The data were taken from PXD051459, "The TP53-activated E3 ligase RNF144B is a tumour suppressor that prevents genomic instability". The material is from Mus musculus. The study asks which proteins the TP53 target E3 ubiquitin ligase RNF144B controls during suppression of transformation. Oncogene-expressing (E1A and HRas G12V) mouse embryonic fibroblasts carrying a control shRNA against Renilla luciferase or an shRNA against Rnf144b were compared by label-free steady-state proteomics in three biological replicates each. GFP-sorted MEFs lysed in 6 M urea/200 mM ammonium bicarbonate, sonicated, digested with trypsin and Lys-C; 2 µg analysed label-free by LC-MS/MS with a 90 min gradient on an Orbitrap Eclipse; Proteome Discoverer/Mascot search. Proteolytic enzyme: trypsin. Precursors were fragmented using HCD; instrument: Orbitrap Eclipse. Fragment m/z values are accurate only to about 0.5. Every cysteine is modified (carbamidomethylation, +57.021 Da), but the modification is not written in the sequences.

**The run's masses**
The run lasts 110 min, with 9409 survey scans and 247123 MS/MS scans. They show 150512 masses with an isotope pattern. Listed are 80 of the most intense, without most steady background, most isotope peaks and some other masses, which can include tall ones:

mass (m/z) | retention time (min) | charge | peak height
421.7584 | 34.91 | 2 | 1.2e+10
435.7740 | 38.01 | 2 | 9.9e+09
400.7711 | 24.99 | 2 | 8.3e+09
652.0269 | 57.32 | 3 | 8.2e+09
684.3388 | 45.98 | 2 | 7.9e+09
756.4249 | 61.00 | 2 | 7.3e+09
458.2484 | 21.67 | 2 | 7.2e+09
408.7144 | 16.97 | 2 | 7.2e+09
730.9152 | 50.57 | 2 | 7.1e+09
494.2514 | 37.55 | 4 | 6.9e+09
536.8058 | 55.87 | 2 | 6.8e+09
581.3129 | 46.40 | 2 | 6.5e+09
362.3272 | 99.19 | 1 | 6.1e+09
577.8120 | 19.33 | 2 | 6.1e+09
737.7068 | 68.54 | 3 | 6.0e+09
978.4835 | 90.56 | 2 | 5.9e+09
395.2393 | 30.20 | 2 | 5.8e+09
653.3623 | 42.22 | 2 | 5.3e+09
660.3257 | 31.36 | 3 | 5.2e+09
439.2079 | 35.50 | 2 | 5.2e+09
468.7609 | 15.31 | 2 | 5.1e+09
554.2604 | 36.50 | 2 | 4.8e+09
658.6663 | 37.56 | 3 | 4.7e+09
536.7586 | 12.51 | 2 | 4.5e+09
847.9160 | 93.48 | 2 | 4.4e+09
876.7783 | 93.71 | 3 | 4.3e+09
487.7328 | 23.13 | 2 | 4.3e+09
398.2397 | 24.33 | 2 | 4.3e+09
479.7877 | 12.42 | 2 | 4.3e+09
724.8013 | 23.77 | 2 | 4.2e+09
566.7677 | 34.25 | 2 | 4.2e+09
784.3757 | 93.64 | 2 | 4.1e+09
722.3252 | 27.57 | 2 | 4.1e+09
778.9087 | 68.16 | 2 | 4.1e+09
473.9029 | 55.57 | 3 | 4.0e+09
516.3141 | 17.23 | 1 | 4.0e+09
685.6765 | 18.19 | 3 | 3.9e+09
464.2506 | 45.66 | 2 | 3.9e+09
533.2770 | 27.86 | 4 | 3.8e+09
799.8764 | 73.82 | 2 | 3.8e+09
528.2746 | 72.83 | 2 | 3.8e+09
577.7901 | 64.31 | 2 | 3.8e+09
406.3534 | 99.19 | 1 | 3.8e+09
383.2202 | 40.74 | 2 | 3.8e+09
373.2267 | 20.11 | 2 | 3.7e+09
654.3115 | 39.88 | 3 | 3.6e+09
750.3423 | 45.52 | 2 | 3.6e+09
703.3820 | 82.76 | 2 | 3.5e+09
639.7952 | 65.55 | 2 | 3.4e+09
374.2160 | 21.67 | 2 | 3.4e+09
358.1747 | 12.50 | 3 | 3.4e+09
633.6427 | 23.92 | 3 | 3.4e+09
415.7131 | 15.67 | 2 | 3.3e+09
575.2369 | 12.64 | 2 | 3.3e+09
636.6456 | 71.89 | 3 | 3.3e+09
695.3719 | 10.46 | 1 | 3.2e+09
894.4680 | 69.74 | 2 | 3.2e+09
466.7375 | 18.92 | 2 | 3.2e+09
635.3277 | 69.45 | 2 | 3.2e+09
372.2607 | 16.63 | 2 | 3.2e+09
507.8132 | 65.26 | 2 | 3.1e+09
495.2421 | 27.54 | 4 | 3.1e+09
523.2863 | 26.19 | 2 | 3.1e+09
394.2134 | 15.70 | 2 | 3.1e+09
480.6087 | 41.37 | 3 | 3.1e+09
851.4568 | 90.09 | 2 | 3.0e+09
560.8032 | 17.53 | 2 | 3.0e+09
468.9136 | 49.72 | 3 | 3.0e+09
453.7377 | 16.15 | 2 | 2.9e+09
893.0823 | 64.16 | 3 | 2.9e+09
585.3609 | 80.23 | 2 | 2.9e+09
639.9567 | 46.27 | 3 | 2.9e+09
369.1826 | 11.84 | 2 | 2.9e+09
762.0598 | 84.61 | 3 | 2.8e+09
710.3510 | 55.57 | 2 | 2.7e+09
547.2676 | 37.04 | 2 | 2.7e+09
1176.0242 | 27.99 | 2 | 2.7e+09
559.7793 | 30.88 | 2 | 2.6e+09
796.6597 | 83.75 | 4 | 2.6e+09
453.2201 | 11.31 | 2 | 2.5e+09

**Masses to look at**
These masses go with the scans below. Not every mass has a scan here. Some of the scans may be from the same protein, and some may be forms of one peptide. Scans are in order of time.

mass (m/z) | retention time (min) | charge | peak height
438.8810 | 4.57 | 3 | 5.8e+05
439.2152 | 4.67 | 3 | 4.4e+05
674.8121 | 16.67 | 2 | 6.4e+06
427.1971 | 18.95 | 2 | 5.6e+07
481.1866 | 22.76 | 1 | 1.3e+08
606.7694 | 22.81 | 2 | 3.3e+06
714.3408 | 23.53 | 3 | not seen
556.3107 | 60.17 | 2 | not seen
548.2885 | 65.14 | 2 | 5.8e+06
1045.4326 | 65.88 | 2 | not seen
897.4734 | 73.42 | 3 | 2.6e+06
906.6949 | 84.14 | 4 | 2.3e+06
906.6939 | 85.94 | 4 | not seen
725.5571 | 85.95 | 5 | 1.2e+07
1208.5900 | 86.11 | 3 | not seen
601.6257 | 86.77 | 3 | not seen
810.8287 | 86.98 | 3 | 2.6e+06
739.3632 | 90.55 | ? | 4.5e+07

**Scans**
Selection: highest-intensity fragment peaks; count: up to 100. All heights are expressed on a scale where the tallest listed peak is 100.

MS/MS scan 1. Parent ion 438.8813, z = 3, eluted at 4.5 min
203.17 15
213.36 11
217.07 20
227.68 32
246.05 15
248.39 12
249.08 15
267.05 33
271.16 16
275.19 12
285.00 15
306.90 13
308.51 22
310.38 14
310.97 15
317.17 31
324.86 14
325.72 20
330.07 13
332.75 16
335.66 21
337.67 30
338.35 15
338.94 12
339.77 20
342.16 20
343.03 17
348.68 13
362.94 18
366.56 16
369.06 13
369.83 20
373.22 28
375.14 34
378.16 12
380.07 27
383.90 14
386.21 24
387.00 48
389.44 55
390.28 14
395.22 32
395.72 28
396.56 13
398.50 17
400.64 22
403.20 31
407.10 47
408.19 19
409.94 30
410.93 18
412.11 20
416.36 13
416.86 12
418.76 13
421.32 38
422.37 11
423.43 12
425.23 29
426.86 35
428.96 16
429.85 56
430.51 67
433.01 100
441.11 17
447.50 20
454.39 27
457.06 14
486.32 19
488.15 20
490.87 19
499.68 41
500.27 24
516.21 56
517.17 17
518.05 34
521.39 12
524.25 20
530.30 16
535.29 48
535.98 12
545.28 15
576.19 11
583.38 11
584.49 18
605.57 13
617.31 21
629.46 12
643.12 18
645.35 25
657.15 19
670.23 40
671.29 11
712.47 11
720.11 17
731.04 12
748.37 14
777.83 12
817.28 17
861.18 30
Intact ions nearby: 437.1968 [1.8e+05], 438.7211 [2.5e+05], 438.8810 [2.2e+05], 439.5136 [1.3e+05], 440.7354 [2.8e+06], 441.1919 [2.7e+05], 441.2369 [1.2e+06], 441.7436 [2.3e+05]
Possible identities:
- RTEEESEHAVK	near certain, 99%
Labelled peaks: y4(2+) at 227.68 | y2 at 246.05 | y7(3+) at 267.05 | y3 at 317.17 | y6(2+) at 335.66 | b6(2+) at 366.56 | b3 or y10(3+) at 387.00 | precursor-H2O(3+) at 433.01 | b8(2+) at 499.68 | b4 at 516.21 | b4 13C at 517.17 | b9(2+) at 535.29 | y6 at 670.23 | y6 13C at 671.29 | b7 at 861.18

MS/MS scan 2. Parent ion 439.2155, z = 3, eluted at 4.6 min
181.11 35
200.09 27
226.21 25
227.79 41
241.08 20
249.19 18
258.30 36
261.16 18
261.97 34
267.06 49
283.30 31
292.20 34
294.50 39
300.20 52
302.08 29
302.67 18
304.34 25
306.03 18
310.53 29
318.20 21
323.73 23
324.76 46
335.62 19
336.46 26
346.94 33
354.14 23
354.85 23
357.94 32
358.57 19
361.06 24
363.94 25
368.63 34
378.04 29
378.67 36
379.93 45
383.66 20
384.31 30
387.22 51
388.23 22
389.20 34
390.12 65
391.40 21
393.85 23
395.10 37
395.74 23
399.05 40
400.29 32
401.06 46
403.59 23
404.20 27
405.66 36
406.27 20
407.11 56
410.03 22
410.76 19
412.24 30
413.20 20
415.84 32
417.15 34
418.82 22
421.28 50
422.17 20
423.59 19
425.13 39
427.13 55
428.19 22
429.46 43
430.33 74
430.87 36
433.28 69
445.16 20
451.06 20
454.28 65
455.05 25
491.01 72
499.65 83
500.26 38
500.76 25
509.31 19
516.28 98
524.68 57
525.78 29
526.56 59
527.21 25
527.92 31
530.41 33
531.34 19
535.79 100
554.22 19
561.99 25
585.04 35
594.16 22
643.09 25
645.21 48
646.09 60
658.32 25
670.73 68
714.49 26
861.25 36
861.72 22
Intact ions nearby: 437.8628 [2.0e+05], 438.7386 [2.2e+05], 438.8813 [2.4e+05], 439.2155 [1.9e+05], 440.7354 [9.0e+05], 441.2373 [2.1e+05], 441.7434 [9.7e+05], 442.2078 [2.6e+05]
Possible identities:
- RTEEESEHAVK with an M+1 precursor	near certain, 99%
Labelled peaks: y5(2+) at 292.20 | y6(2+) at 335.62 | b3 at 387.22 | y4 at 454.28 | b8(2+) at 499.65 | b4 at 516.28 | b10(2+) at 585.04 | b5 at 645.21

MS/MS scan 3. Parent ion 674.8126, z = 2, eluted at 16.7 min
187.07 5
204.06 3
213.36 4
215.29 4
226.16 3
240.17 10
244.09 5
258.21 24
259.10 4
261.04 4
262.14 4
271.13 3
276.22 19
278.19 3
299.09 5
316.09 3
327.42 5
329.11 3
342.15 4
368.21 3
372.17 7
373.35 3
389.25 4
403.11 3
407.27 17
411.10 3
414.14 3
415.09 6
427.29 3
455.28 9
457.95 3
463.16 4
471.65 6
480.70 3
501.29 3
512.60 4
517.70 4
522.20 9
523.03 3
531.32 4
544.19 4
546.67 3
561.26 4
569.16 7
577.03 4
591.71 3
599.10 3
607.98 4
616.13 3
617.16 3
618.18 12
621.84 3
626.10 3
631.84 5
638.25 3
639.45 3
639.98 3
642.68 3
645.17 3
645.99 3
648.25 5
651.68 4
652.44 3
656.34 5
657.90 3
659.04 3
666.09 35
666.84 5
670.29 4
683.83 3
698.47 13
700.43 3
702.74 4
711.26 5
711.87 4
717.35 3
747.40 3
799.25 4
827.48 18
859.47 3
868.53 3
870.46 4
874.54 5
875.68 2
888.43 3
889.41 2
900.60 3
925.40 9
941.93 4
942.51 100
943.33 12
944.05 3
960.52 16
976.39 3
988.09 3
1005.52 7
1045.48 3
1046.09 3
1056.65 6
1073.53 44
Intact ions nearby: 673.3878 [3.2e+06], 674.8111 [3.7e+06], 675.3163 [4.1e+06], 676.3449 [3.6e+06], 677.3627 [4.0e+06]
Possible identities:
- RNALNEEDMEK	near certain, 99%
Labelled peaks: y2-H2O at 258.21 | b2 at 271.13 | y2 at 276.22 | b3 at 342.15 | y3-H2O at 389.25 | y3 at 407.27 | a4 at 427.29 | b4 at 455.28 | y4 at 522.20 | y4 13C at 523.03 | precursor-H2O(2+) at 666.09 | b6 at 698.47 | b7 at 827.48 | b8-NH3 at 925.40 | b8 at 942.51 | b8 13C at 943.33 | b9 at 1073.53

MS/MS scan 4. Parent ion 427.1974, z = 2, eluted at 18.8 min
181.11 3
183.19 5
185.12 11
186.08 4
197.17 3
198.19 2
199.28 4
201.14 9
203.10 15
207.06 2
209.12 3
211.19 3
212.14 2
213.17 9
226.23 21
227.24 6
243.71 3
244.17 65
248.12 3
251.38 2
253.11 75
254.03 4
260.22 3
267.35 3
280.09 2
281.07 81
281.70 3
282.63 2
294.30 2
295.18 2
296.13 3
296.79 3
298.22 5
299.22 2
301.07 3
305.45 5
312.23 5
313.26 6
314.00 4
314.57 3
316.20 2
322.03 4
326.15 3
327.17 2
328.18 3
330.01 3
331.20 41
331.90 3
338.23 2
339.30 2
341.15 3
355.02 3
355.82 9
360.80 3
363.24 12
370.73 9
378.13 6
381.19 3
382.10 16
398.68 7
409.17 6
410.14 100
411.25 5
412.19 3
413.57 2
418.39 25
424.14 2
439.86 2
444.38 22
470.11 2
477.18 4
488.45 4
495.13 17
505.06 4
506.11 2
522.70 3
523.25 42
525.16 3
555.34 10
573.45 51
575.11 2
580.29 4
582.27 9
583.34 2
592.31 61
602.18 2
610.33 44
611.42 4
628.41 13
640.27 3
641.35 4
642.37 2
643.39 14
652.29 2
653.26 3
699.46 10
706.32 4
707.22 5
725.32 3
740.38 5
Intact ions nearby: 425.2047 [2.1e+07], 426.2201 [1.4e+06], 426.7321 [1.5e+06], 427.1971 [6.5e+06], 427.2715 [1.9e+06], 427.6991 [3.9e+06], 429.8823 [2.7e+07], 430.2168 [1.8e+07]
Possible identities:
- SSSSSSSPK	likely, 80%
Labelled peaks: y2-H2O at 226.23 | y2 at 244.17 | y5(2+) at 253.11 | y3-H2O at 313.26 | y3 at 331.20 | b6 at 523.25 | a7 at 582.27 | y6 at 592.31 | b7 at 610.33 | b7 13C at 611.42 | b8 at 707.22

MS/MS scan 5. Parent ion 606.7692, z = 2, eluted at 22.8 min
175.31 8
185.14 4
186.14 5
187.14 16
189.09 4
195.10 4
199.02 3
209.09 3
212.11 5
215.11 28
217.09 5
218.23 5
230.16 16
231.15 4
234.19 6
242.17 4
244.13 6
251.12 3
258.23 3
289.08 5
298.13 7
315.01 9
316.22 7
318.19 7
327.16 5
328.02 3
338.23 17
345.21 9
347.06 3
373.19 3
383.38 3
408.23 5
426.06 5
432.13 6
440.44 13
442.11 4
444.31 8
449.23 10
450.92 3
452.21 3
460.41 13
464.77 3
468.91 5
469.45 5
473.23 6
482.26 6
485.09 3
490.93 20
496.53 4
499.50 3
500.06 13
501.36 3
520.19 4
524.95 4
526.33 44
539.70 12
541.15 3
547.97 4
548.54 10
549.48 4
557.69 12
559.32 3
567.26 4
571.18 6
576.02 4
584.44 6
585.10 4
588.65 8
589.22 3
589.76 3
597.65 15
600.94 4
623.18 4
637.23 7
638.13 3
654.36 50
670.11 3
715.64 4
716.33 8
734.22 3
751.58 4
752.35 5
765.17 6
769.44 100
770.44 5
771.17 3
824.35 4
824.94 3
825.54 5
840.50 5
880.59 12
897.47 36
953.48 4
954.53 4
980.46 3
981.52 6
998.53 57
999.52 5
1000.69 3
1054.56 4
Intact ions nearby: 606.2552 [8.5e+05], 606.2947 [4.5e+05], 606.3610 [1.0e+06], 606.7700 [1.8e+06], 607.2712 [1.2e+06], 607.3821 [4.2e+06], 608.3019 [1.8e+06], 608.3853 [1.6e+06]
Possible identities:
- VDTQDQGMYR	near certain, 99%
Labelled peaks: y1 at 175.31 | a2 at 187.14 | b2 at 215.11 | b3-H2O at 298.13 | y2 at 338.23 | y7-H2O(2+) at 440.44 | b4 at 444.31 | y7(2+) at 449.23 | y3 at 469.45 | y8-H2O(2+) at 490.93 | y8(2+) at 500.06 | y4 at 526.33 | y9-H2O(2+) at 548.54 | b5 at 559.32 | precursor-H2O(2+) at 597.65 | y5 at 654.36 | y6-NH3 at 752.35 | y6 at 769.44 | y6 13C at 770.44 | y7 at 897.47 | y8-H2O at 980.46 | y8-NH3 at 981.52 | y8 at 998.53 | y8 13C at 999.52

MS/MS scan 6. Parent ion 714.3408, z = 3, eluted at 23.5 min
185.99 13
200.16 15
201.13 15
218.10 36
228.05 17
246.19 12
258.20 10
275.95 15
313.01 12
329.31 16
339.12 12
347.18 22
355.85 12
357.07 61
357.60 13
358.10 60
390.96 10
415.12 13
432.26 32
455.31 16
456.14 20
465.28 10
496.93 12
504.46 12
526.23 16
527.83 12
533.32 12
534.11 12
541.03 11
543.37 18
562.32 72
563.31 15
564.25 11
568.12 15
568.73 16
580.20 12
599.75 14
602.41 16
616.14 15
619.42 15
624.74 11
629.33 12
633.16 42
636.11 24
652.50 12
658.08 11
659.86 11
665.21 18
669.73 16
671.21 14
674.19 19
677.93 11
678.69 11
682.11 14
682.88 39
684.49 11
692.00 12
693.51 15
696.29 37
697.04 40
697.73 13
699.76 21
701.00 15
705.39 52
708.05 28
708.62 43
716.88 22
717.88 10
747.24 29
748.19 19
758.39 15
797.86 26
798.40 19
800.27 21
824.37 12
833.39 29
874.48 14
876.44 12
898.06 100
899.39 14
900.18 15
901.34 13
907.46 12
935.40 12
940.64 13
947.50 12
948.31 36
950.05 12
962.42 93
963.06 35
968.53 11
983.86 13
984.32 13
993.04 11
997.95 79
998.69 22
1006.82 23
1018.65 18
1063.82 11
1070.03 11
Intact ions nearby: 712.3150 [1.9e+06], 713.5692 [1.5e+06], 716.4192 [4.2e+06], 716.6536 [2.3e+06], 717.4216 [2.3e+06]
Possible identities:
- REEQPPRDDAAVETAEEAK	near certain, 99%
Labelled peaks: y2 at 218.10 | a2 at 258.20 | y3 at 347.18 | b3 at 415.12 | b4 at 543.37 | b9(2+) at 562.32 | b11(2+) at 633.16 | b12(2+) at 682.88 | precursor-H2O(3+) at 708.62 | b14(2+) at 797.86 | b15(2+) at 833.39 | y8 at 876.44 | b16(2+) at 898.06 | y9 at 947.50 | b17(2+) at 962.42 | y18(2+) at 993.04 | b18(2+) at 997.95 | y10 at 1018.65

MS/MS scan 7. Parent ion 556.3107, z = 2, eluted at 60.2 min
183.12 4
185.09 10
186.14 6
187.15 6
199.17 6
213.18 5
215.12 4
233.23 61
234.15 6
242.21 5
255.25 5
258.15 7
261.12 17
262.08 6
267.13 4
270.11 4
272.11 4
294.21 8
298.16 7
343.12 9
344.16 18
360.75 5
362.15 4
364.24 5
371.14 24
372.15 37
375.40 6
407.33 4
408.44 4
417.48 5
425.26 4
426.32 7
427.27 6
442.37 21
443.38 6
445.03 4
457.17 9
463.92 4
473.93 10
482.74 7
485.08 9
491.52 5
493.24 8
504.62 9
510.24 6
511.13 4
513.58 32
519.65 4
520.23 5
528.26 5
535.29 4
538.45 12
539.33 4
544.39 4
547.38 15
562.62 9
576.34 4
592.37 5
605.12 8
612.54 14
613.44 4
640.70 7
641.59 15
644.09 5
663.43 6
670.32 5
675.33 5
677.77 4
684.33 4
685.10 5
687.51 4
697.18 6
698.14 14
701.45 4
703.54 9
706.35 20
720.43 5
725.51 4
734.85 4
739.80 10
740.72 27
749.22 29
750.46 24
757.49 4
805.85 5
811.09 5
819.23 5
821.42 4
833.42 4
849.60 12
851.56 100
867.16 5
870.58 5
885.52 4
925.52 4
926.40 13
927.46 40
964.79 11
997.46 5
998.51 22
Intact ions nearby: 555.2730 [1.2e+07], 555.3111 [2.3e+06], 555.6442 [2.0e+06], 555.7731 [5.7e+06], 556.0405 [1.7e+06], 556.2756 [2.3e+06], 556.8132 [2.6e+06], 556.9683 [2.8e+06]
Possible identities:
- FLTSQQLFK	very likely, 90%
Labelled peaks: a2 at 233.23 | b2 at 261.12 | y2 at 294.21 | b3-H2O at 344.16 | b3 at 362.15 | y3 at 407.33 | y4 at 535.29 | precursor-H2O(2+) at 547.38 | y5 at 663.43 | y7 at 851.56 | y8 at 964.79

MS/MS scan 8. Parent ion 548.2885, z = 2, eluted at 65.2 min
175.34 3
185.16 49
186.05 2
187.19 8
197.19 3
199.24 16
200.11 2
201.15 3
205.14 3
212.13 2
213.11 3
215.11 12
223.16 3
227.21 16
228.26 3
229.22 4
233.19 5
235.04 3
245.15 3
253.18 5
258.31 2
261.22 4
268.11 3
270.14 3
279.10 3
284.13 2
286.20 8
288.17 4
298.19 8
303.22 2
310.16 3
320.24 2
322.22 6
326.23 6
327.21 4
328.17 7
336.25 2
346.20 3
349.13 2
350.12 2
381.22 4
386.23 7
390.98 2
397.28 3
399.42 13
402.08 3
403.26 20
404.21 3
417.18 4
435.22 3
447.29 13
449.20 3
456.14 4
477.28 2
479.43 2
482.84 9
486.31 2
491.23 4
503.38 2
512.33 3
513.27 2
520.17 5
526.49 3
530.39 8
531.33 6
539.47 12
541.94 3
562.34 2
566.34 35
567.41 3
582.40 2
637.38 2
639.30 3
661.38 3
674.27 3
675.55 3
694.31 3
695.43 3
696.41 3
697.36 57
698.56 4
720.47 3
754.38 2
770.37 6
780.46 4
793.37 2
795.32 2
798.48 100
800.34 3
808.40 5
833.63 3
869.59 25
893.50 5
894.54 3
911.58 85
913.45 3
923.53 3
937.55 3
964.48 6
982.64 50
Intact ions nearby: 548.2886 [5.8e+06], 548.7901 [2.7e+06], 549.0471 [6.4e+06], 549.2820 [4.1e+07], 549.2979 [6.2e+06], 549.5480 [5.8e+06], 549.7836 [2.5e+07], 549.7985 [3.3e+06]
Possible identities:
- IALTMYPMR	near certain, 99%
Labelled peaks: b2 at 185.16 | b3 at 298.19 | y3-NH3 at 386.23 | b4 at 399.42 | y3 at 403.26 | y3 13C at 404.21 | y7-H2O(2+) at 447.29 | y8-H2O(2+) at 482.84 | b5-H2O at 512.33 | b5 at 530.39 | precursor-H2O(2+) at 539.47 | y4 at 566.34 | y4 13C at 567.41 | y5 at 697.36 | y5 13C at 698.56 | y6-H2O at 780.46 | y6 at 798.48 | y7 at 911.58 | y8 at 982.64

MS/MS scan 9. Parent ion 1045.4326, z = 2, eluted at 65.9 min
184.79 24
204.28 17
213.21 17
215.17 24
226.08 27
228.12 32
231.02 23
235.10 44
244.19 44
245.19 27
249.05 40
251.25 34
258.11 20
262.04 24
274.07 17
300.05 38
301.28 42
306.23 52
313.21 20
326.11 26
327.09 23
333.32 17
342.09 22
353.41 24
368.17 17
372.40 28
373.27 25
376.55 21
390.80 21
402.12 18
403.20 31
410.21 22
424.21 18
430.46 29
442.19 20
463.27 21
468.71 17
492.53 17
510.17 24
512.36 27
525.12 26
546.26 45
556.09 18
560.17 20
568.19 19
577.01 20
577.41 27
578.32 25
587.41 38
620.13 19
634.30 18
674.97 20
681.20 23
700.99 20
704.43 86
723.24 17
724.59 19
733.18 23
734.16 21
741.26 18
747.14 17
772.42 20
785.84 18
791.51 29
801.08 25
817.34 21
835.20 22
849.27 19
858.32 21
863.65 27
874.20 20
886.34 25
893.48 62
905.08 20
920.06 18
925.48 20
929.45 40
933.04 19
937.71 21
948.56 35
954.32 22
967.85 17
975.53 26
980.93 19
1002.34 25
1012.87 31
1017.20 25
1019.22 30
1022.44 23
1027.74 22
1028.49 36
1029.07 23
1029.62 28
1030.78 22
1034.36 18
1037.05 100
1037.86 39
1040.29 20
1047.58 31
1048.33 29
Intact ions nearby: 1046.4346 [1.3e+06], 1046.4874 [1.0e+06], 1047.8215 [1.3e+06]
Possible identities:
- KDEMDDDAMFTTLGEEDK	near certain, 99%
Labelled peaks: b2-H2O at 226.08 | b2 at 244.19 | y2 at 262.04 | y7 at 791.51 | b7 at 849.27 | b9-NH3 at 1034.36

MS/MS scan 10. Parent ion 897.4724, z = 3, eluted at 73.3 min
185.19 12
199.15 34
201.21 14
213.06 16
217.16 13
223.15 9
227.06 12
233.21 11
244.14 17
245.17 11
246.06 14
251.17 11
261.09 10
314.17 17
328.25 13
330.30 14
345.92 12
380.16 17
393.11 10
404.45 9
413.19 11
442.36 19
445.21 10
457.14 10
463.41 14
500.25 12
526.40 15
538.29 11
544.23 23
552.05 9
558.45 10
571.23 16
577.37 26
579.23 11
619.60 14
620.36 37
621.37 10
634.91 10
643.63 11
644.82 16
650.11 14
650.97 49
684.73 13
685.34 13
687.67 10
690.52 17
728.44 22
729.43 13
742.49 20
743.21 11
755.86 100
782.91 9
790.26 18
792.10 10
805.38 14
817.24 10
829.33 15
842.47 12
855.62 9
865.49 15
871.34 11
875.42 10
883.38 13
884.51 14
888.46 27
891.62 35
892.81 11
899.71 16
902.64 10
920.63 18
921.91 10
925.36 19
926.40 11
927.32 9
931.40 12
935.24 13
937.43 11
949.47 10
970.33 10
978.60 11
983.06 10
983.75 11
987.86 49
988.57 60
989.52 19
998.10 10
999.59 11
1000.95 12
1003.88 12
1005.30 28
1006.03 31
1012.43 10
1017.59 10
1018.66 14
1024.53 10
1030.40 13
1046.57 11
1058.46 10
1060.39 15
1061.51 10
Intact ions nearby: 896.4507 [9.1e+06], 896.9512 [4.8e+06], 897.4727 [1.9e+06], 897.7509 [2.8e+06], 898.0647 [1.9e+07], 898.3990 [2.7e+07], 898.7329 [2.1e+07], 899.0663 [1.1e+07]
Possible identities:
- RAPQGGGGEDRELGLALQEALEPAVR with an M+1 precursor	likely, 65%
Labelled peaks: y4 at 442.36 | y5 at 571.23 | y8 at 884.51 | precursor-H2O(3+) at 891.62 | b10 at 925.36 | b10 13C at 926.40 | y18(2+) at 1005.30 | b21(2+) at 1060.39

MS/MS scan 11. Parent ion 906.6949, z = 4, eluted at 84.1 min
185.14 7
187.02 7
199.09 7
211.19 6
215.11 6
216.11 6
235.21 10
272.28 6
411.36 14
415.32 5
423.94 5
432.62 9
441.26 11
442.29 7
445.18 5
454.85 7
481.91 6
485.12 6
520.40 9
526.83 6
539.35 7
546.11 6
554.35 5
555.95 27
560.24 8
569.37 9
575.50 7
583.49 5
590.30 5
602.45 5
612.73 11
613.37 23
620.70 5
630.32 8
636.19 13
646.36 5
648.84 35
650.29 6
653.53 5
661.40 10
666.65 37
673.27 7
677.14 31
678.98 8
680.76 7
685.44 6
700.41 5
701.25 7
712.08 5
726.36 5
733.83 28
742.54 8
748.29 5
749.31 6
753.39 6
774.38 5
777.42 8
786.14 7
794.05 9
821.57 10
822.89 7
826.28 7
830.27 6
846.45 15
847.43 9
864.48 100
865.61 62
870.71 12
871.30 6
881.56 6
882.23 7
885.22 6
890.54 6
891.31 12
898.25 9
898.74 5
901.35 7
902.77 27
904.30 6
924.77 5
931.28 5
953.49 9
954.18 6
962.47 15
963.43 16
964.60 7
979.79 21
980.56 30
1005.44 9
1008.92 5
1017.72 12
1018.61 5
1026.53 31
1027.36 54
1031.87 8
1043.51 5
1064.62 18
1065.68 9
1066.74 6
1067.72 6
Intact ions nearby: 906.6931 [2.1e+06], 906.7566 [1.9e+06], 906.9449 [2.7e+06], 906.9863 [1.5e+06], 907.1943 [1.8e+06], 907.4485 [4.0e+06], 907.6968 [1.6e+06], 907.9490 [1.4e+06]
Possible identities:
- HDREGLLSMAN[Deamidated]AGPNTNGSQFFITTVPTPHLDGK	likely, 70%
- HDREGLLSMANAGPNTN[Deamidated]GSQFFITTVPTPHLDGK	long shot, 20%
Localization is not certain.
Labelled peaks under the best match: b2-H2O at 235.21 | b7(2+) at 411.36 | b9(2+) or b4-H2O at 520.40 | b10(2+) at 555.95 | y5 at 569.37 | b11(2+) or b18(3+) at 613.37 | b12(2+) at 648.84 | y6 at 666.65 | b13(2+) at 677.14 | b21(3+) at 733.83 | b7 at 821.57 | y8-H2O at 846.45 | y8-H2O 13C at 847.43 | y8 at 864.48 | y8 13C at 865.61 | b19-H2O(2+) or b27(3+) at 953.49 | b19(2+) at 962.47 | y9 at 963.43 | y9 13C at 964.60 | b20-H2O(2+) at 1017.72 | b20(2+) at 1026.53 | y10 at 1064.62 | y10 13C at 1065.68

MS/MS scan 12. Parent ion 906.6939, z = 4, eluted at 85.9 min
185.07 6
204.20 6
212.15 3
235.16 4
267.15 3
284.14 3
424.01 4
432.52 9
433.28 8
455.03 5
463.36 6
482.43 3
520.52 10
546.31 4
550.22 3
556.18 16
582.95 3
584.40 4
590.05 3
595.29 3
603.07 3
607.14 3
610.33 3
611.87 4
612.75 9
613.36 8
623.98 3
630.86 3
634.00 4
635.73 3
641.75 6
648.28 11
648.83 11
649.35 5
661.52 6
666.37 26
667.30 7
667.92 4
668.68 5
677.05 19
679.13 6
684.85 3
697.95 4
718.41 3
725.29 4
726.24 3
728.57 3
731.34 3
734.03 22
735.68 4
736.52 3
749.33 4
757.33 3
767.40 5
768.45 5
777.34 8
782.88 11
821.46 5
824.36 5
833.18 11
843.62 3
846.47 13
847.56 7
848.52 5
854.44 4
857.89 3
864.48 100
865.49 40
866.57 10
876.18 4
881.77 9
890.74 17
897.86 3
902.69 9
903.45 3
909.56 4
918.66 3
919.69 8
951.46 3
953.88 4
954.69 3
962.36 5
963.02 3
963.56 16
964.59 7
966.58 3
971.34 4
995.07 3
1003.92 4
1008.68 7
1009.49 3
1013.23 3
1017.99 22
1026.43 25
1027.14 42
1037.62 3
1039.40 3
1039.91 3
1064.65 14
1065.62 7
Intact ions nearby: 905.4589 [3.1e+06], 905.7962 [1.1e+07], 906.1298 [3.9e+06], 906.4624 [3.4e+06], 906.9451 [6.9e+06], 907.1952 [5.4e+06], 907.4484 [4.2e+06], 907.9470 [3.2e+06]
Possible identities:
- HDREGLLSMANAGPN[Deamidated]TNGSQFFITTVPTPHLDGK	long shot, 35%
- HDREGLLSMANAGPNTN[Deamidated]GSQFFITTVPTPHLDGK	long shot, 35%
- HDREGLLSMAN[Deamidated]AGPNTNGSQFFITTVPTPHLDGK	long shot, 20%
Localization is not certain.
Labelled peaks under the best match: y2 at 204.20 | b2-H2O at 235.16 | b9(2+) at 520.52 | b5 at 595.29 | b11(2+) at 612.75 | y6 at 666.37 | y6 13C at 667.30 | b13(2+) at 677.05 | b21(3+) at 734.03 | y7 at 767.40 | b15(2+) or b22(3+) at 782.88 | b7 at 821.46 | y8-H2O at 846.47 | y8 at 864.48 | y8 13C at 865.49 | b17(2+) at 890.74 | y9 at 963.56 | y9 13C at 964.59 | b20(2+) at 1026.43 | y10 at 1064.65 | y10 13C at 1065.62

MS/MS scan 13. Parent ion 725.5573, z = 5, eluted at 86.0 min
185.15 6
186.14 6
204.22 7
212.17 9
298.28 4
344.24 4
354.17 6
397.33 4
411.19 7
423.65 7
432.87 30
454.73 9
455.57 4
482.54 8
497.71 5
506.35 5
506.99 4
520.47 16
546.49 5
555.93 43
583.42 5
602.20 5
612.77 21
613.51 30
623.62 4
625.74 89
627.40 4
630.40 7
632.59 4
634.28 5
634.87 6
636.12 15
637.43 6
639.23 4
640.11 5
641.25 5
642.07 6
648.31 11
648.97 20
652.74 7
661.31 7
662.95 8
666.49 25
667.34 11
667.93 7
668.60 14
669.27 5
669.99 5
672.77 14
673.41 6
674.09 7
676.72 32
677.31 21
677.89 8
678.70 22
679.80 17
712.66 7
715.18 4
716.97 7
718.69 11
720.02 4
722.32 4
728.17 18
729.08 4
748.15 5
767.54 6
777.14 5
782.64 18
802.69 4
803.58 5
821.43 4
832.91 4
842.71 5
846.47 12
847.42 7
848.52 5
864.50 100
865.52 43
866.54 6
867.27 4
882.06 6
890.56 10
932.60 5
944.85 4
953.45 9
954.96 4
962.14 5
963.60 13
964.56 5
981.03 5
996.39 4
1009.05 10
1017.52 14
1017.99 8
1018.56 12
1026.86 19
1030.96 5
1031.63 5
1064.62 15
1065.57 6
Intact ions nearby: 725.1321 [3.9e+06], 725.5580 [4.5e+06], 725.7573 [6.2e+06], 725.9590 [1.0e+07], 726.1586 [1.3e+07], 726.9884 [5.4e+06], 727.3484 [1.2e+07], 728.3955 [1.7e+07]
Possible identities:
- HDREGLLSMANAGPNTN[Deamidated]GSQFFITTVPTPHLDGK	very likely, 85%
Labelled peaks: y2 at 204.22 | y8(2+) at 432.87 | b8(2+) at 454.73 | y9(2+) at 482.54 | b9(2+) at 520.47 | b10(2+) at 555.93 | b11(2+) at 612.77 | y6 at 666.49 | y6 13C at 667.34 | b13(2+) at 676.72 | y7 at 767.54 | b15(2+) at 782.64 | b7 at 821.43 | y8-H2O at 846.47 | y8-H2O 13C at 847.42 | y8 at 864.50 | y8 13C at 865.52 | b17(2+) or b8-H2O at 890.56 | b27(3+) or b19-H2O(2+) at 953.45 | y9 at 963.60 | y9 13C at 964.56 | b20-H2O(2+) at 1017.52 | b20(2+) at 1026.86 | y10 at 1064.62 | y10 13C at 1065.57

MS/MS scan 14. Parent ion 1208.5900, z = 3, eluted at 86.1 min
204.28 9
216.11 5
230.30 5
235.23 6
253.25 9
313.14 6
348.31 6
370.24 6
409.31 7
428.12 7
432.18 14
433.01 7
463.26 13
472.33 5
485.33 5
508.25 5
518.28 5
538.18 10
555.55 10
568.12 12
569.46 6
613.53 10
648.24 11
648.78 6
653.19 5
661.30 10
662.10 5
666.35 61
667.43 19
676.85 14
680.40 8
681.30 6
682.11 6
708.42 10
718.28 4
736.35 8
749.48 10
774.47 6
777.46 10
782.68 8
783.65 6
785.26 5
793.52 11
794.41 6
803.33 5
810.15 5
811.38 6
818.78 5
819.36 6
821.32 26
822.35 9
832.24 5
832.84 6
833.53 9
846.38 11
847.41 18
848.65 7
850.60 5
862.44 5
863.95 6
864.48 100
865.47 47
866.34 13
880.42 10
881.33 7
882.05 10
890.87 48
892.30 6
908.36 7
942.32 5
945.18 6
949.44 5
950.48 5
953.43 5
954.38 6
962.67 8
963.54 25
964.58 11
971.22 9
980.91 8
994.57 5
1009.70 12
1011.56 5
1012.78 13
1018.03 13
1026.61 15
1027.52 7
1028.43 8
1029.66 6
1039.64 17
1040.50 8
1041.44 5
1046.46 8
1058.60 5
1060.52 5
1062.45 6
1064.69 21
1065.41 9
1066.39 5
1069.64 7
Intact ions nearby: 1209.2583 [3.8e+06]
The same neutral mass as scan 13, at another charge and at about the same time. Shared peaks include that scan's b7, b13(2+), b20(2+), y2, y6, y8, y9 and y10.
Possible identities:
- HDREGLLSMANAGPNTN[Deamidated]GSQFFITTVPTPHLDGK	likely, 75%
- HDREGLLSMAN[Deamidated]AGPNTNGSQFFITTVPTPHLDGK	long shot, 10%
- HDREGLLSMANAGPN[Deamidated]TNGSQFFITTVPTPHLDGK	long shot, 10%
Localization is not certain.
Labelled peaks under the best match: y2 at 204.28 | b2 at 253.25 | b3 at 409.31 | y4 at 432.18 | b4 at 538.18 | y5 at 569.46 | y6 at 666.35 | y6 13C at 667.43 | b13(2+) at 676.85 | b6 at 708.42 | y7-H2O at 749.48 | b7 at 821.32 | b7 13C at 822.35 | y8-H2O at 846.38 | y8-NH3 at 847.41 | y8 at 864.48 | y8 13C at 865.47 | a8 at 880.42 | b17(2+) at 890.87 | b8 at 908.36 | b19(2+) at 962.67 | y9 at 963.54 | y9 13C at 964.58 | b20(2+) at 1026.61 | b9 at 1039.64 | b9 13C at 1040.50 | y10 at 1064.69

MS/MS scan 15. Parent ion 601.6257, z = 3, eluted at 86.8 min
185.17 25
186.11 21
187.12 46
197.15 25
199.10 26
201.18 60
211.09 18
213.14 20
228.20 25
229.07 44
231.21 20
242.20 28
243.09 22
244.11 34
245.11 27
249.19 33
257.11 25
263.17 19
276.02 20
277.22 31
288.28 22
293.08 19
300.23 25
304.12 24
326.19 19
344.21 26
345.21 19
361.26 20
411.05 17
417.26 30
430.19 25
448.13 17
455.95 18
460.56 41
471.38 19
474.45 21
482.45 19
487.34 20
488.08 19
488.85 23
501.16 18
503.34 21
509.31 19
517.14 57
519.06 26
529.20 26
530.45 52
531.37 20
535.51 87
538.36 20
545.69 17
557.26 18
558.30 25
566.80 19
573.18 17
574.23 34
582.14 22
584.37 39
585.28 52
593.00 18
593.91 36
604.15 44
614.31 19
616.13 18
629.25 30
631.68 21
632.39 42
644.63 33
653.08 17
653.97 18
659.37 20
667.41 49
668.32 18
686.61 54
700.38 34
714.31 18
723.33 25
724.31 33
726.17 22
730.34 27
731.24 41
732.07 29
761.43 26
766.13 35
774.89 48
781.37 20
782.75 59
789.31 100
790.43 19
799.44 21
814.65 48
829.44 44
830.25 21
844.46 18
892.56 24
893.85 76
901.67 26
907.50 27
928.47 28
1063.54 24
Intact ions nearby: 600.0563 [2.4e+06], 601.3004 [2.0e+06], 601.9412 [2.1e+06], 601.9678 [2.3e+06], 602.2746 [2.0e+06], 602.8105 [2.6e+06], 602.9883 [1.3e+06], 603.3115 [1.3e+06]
Possible identities:
- DLKVMTDVAGNPEEER	toss-up, 45%
Labelled peaks: a2 at 201.18 | b2-H2O at 211.09 | b2 at 229.07 | y2 at 304.12 | b9(2+) at 487.34 | y10(2+) at 558.30 | y5 at 659.37 | y13(2+) at 724.31 | y15(2+) at 844.46

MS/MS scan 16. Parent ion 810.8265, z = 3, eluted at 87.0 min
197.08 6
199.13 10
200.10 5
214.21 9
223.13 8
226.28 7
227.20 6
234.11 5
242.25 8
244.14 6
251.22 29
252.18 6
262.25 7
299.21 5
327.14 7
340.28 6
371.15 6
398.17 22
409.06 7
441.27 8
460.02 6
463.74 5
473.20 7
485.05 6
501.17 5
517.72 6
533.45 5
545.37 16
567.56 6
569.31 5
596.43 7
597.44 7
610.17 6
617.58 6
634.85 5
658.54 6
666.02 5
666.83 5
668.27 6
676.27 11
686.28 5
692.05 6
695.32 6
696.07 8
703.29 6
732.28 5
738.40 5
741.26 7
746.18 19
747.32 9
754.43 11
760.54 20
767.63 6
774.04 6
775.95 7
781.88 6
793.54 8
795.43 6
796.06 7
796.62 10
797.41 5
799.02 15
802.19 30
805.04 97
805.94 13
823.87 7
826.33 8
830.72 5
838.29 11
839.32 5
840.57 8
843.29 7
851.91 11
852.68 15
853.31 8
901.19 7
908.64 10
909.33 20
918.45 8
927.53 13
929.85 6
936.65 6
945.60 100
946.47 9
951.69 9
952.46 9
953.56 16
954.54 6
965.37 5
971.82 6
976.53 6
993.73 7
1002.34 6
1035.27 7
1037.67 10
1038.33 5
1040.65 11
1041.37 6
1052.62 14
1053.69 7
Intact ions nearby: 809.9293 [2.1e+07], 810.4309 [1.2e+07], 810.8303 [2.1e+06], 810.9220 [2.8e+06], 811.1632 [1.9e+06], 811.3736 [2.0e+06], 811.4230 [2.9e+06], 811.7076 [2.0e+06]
Possible identities:
- QLDSGLLLVTGPLVINR[Deamidated]VPLRR	toss-up, 45%
- QLDSGLLLVTGPLVINRVPLRR with an M+1 precursor	long shot, 20%
- QLDSGLLLVTGPLVINRVPLR[Deamidated]R	long shot, 5%
- QLDSGLLLVTGPLVIN[Deamidated]RVPLRR	long shot, 5%
Labelled peaks under the best match: a2 at 214.21 | b2 at 242.25 | b5(2+) at 251.22 | b5 at 501.17 | b15(2+) at 760.54 | precursor-H2O(3+) at 805.04 | b8 at 840.57 | y15(2+) at 852.68 | y16(2+) at 909.33 | b18(2+) at 945.60 | y19(2+) at 1037.67 | b10 at 1040.65

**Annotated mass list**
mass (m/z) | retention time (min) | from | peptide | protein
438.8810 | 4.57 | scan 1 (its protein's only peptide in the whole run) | RTEEESEHAVK | Rbbp8 (rests on one peptide)
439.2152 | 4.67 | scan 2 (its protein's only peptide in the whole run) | RTEEESEHAVK with an M+1 precursor | Rbbp8 (rests on one peptide)
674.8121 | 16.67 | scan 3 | RNALNEEDMEK | Heatr5b
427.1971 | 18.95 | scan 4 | SSSSSSSPK (uncertain) | Hnrnpll, if the peptide is right
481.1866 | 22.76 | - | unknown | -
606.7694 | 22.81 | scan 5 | VDTQDQGMYR | Arfgef1
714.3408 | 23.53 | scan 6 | REEQPPRDDAAVETAEEAK | Bloc1s2
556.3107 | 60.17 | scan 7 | FLTSQQLFK | Arfgef1
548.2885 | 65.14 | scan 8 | IALTMYPMR | Eif3l
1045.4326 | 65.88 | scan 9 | KDEMDDDAMFTTLGEEDK | Heatr5b
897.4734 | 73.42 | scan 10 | RAPQGGGGEDRELGLALQEALEPAVR with an M+1 precursor (uncertain) | Exosc6, if the peptide is right
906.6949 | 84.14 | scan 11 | HDREGLLSMAN[Deamidated]AGPNTNGSQFFITTVPTPHLDGK (site uncertain) | Ppid
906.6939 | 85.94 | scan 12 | HDREGLLSMANAGPN[Deamidated]TNGSQFFITTVPTPHLDGK (site uncertain) | Ppid
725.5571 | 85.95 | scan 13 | HDREGLLSMANAGPNTN[Deamidated]GSQFFITTVPTPHLDGK | Ppid
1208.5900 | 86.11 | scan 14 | HDREGLLSMANAGPNTN[Deamidated]GSQFFITTVPTPHLDGK (site uncertain) | Ppid
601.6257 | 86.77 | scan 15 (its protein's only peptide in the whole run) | DLKVMTDVAGNPEEER (only a guess) | Smarcd3, if the peptide is right (rests on one peptide)
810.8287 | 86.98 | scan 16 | QLDSGLLLVTGPLVINR[Deamidated]VPLRR (only a guess) | Rpl6, if the peptide is right
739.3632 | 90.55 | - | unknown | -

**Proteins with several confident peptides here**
- Scans 3 and 9: 2 peptides of HEAT repeat-containing protein 5B (Heatr5b, Q8C547). These scans cover residues 1219-1236 and 1680-1690 of its 2070 residues.
- Scans 5 and 7: 2 peptides of Brefeldin A-inhibited guanine nucleotide-exchange protein 1 (Arfgef1, G3X9K3). These scans cover residues 1660-1678 of its 1846 residues.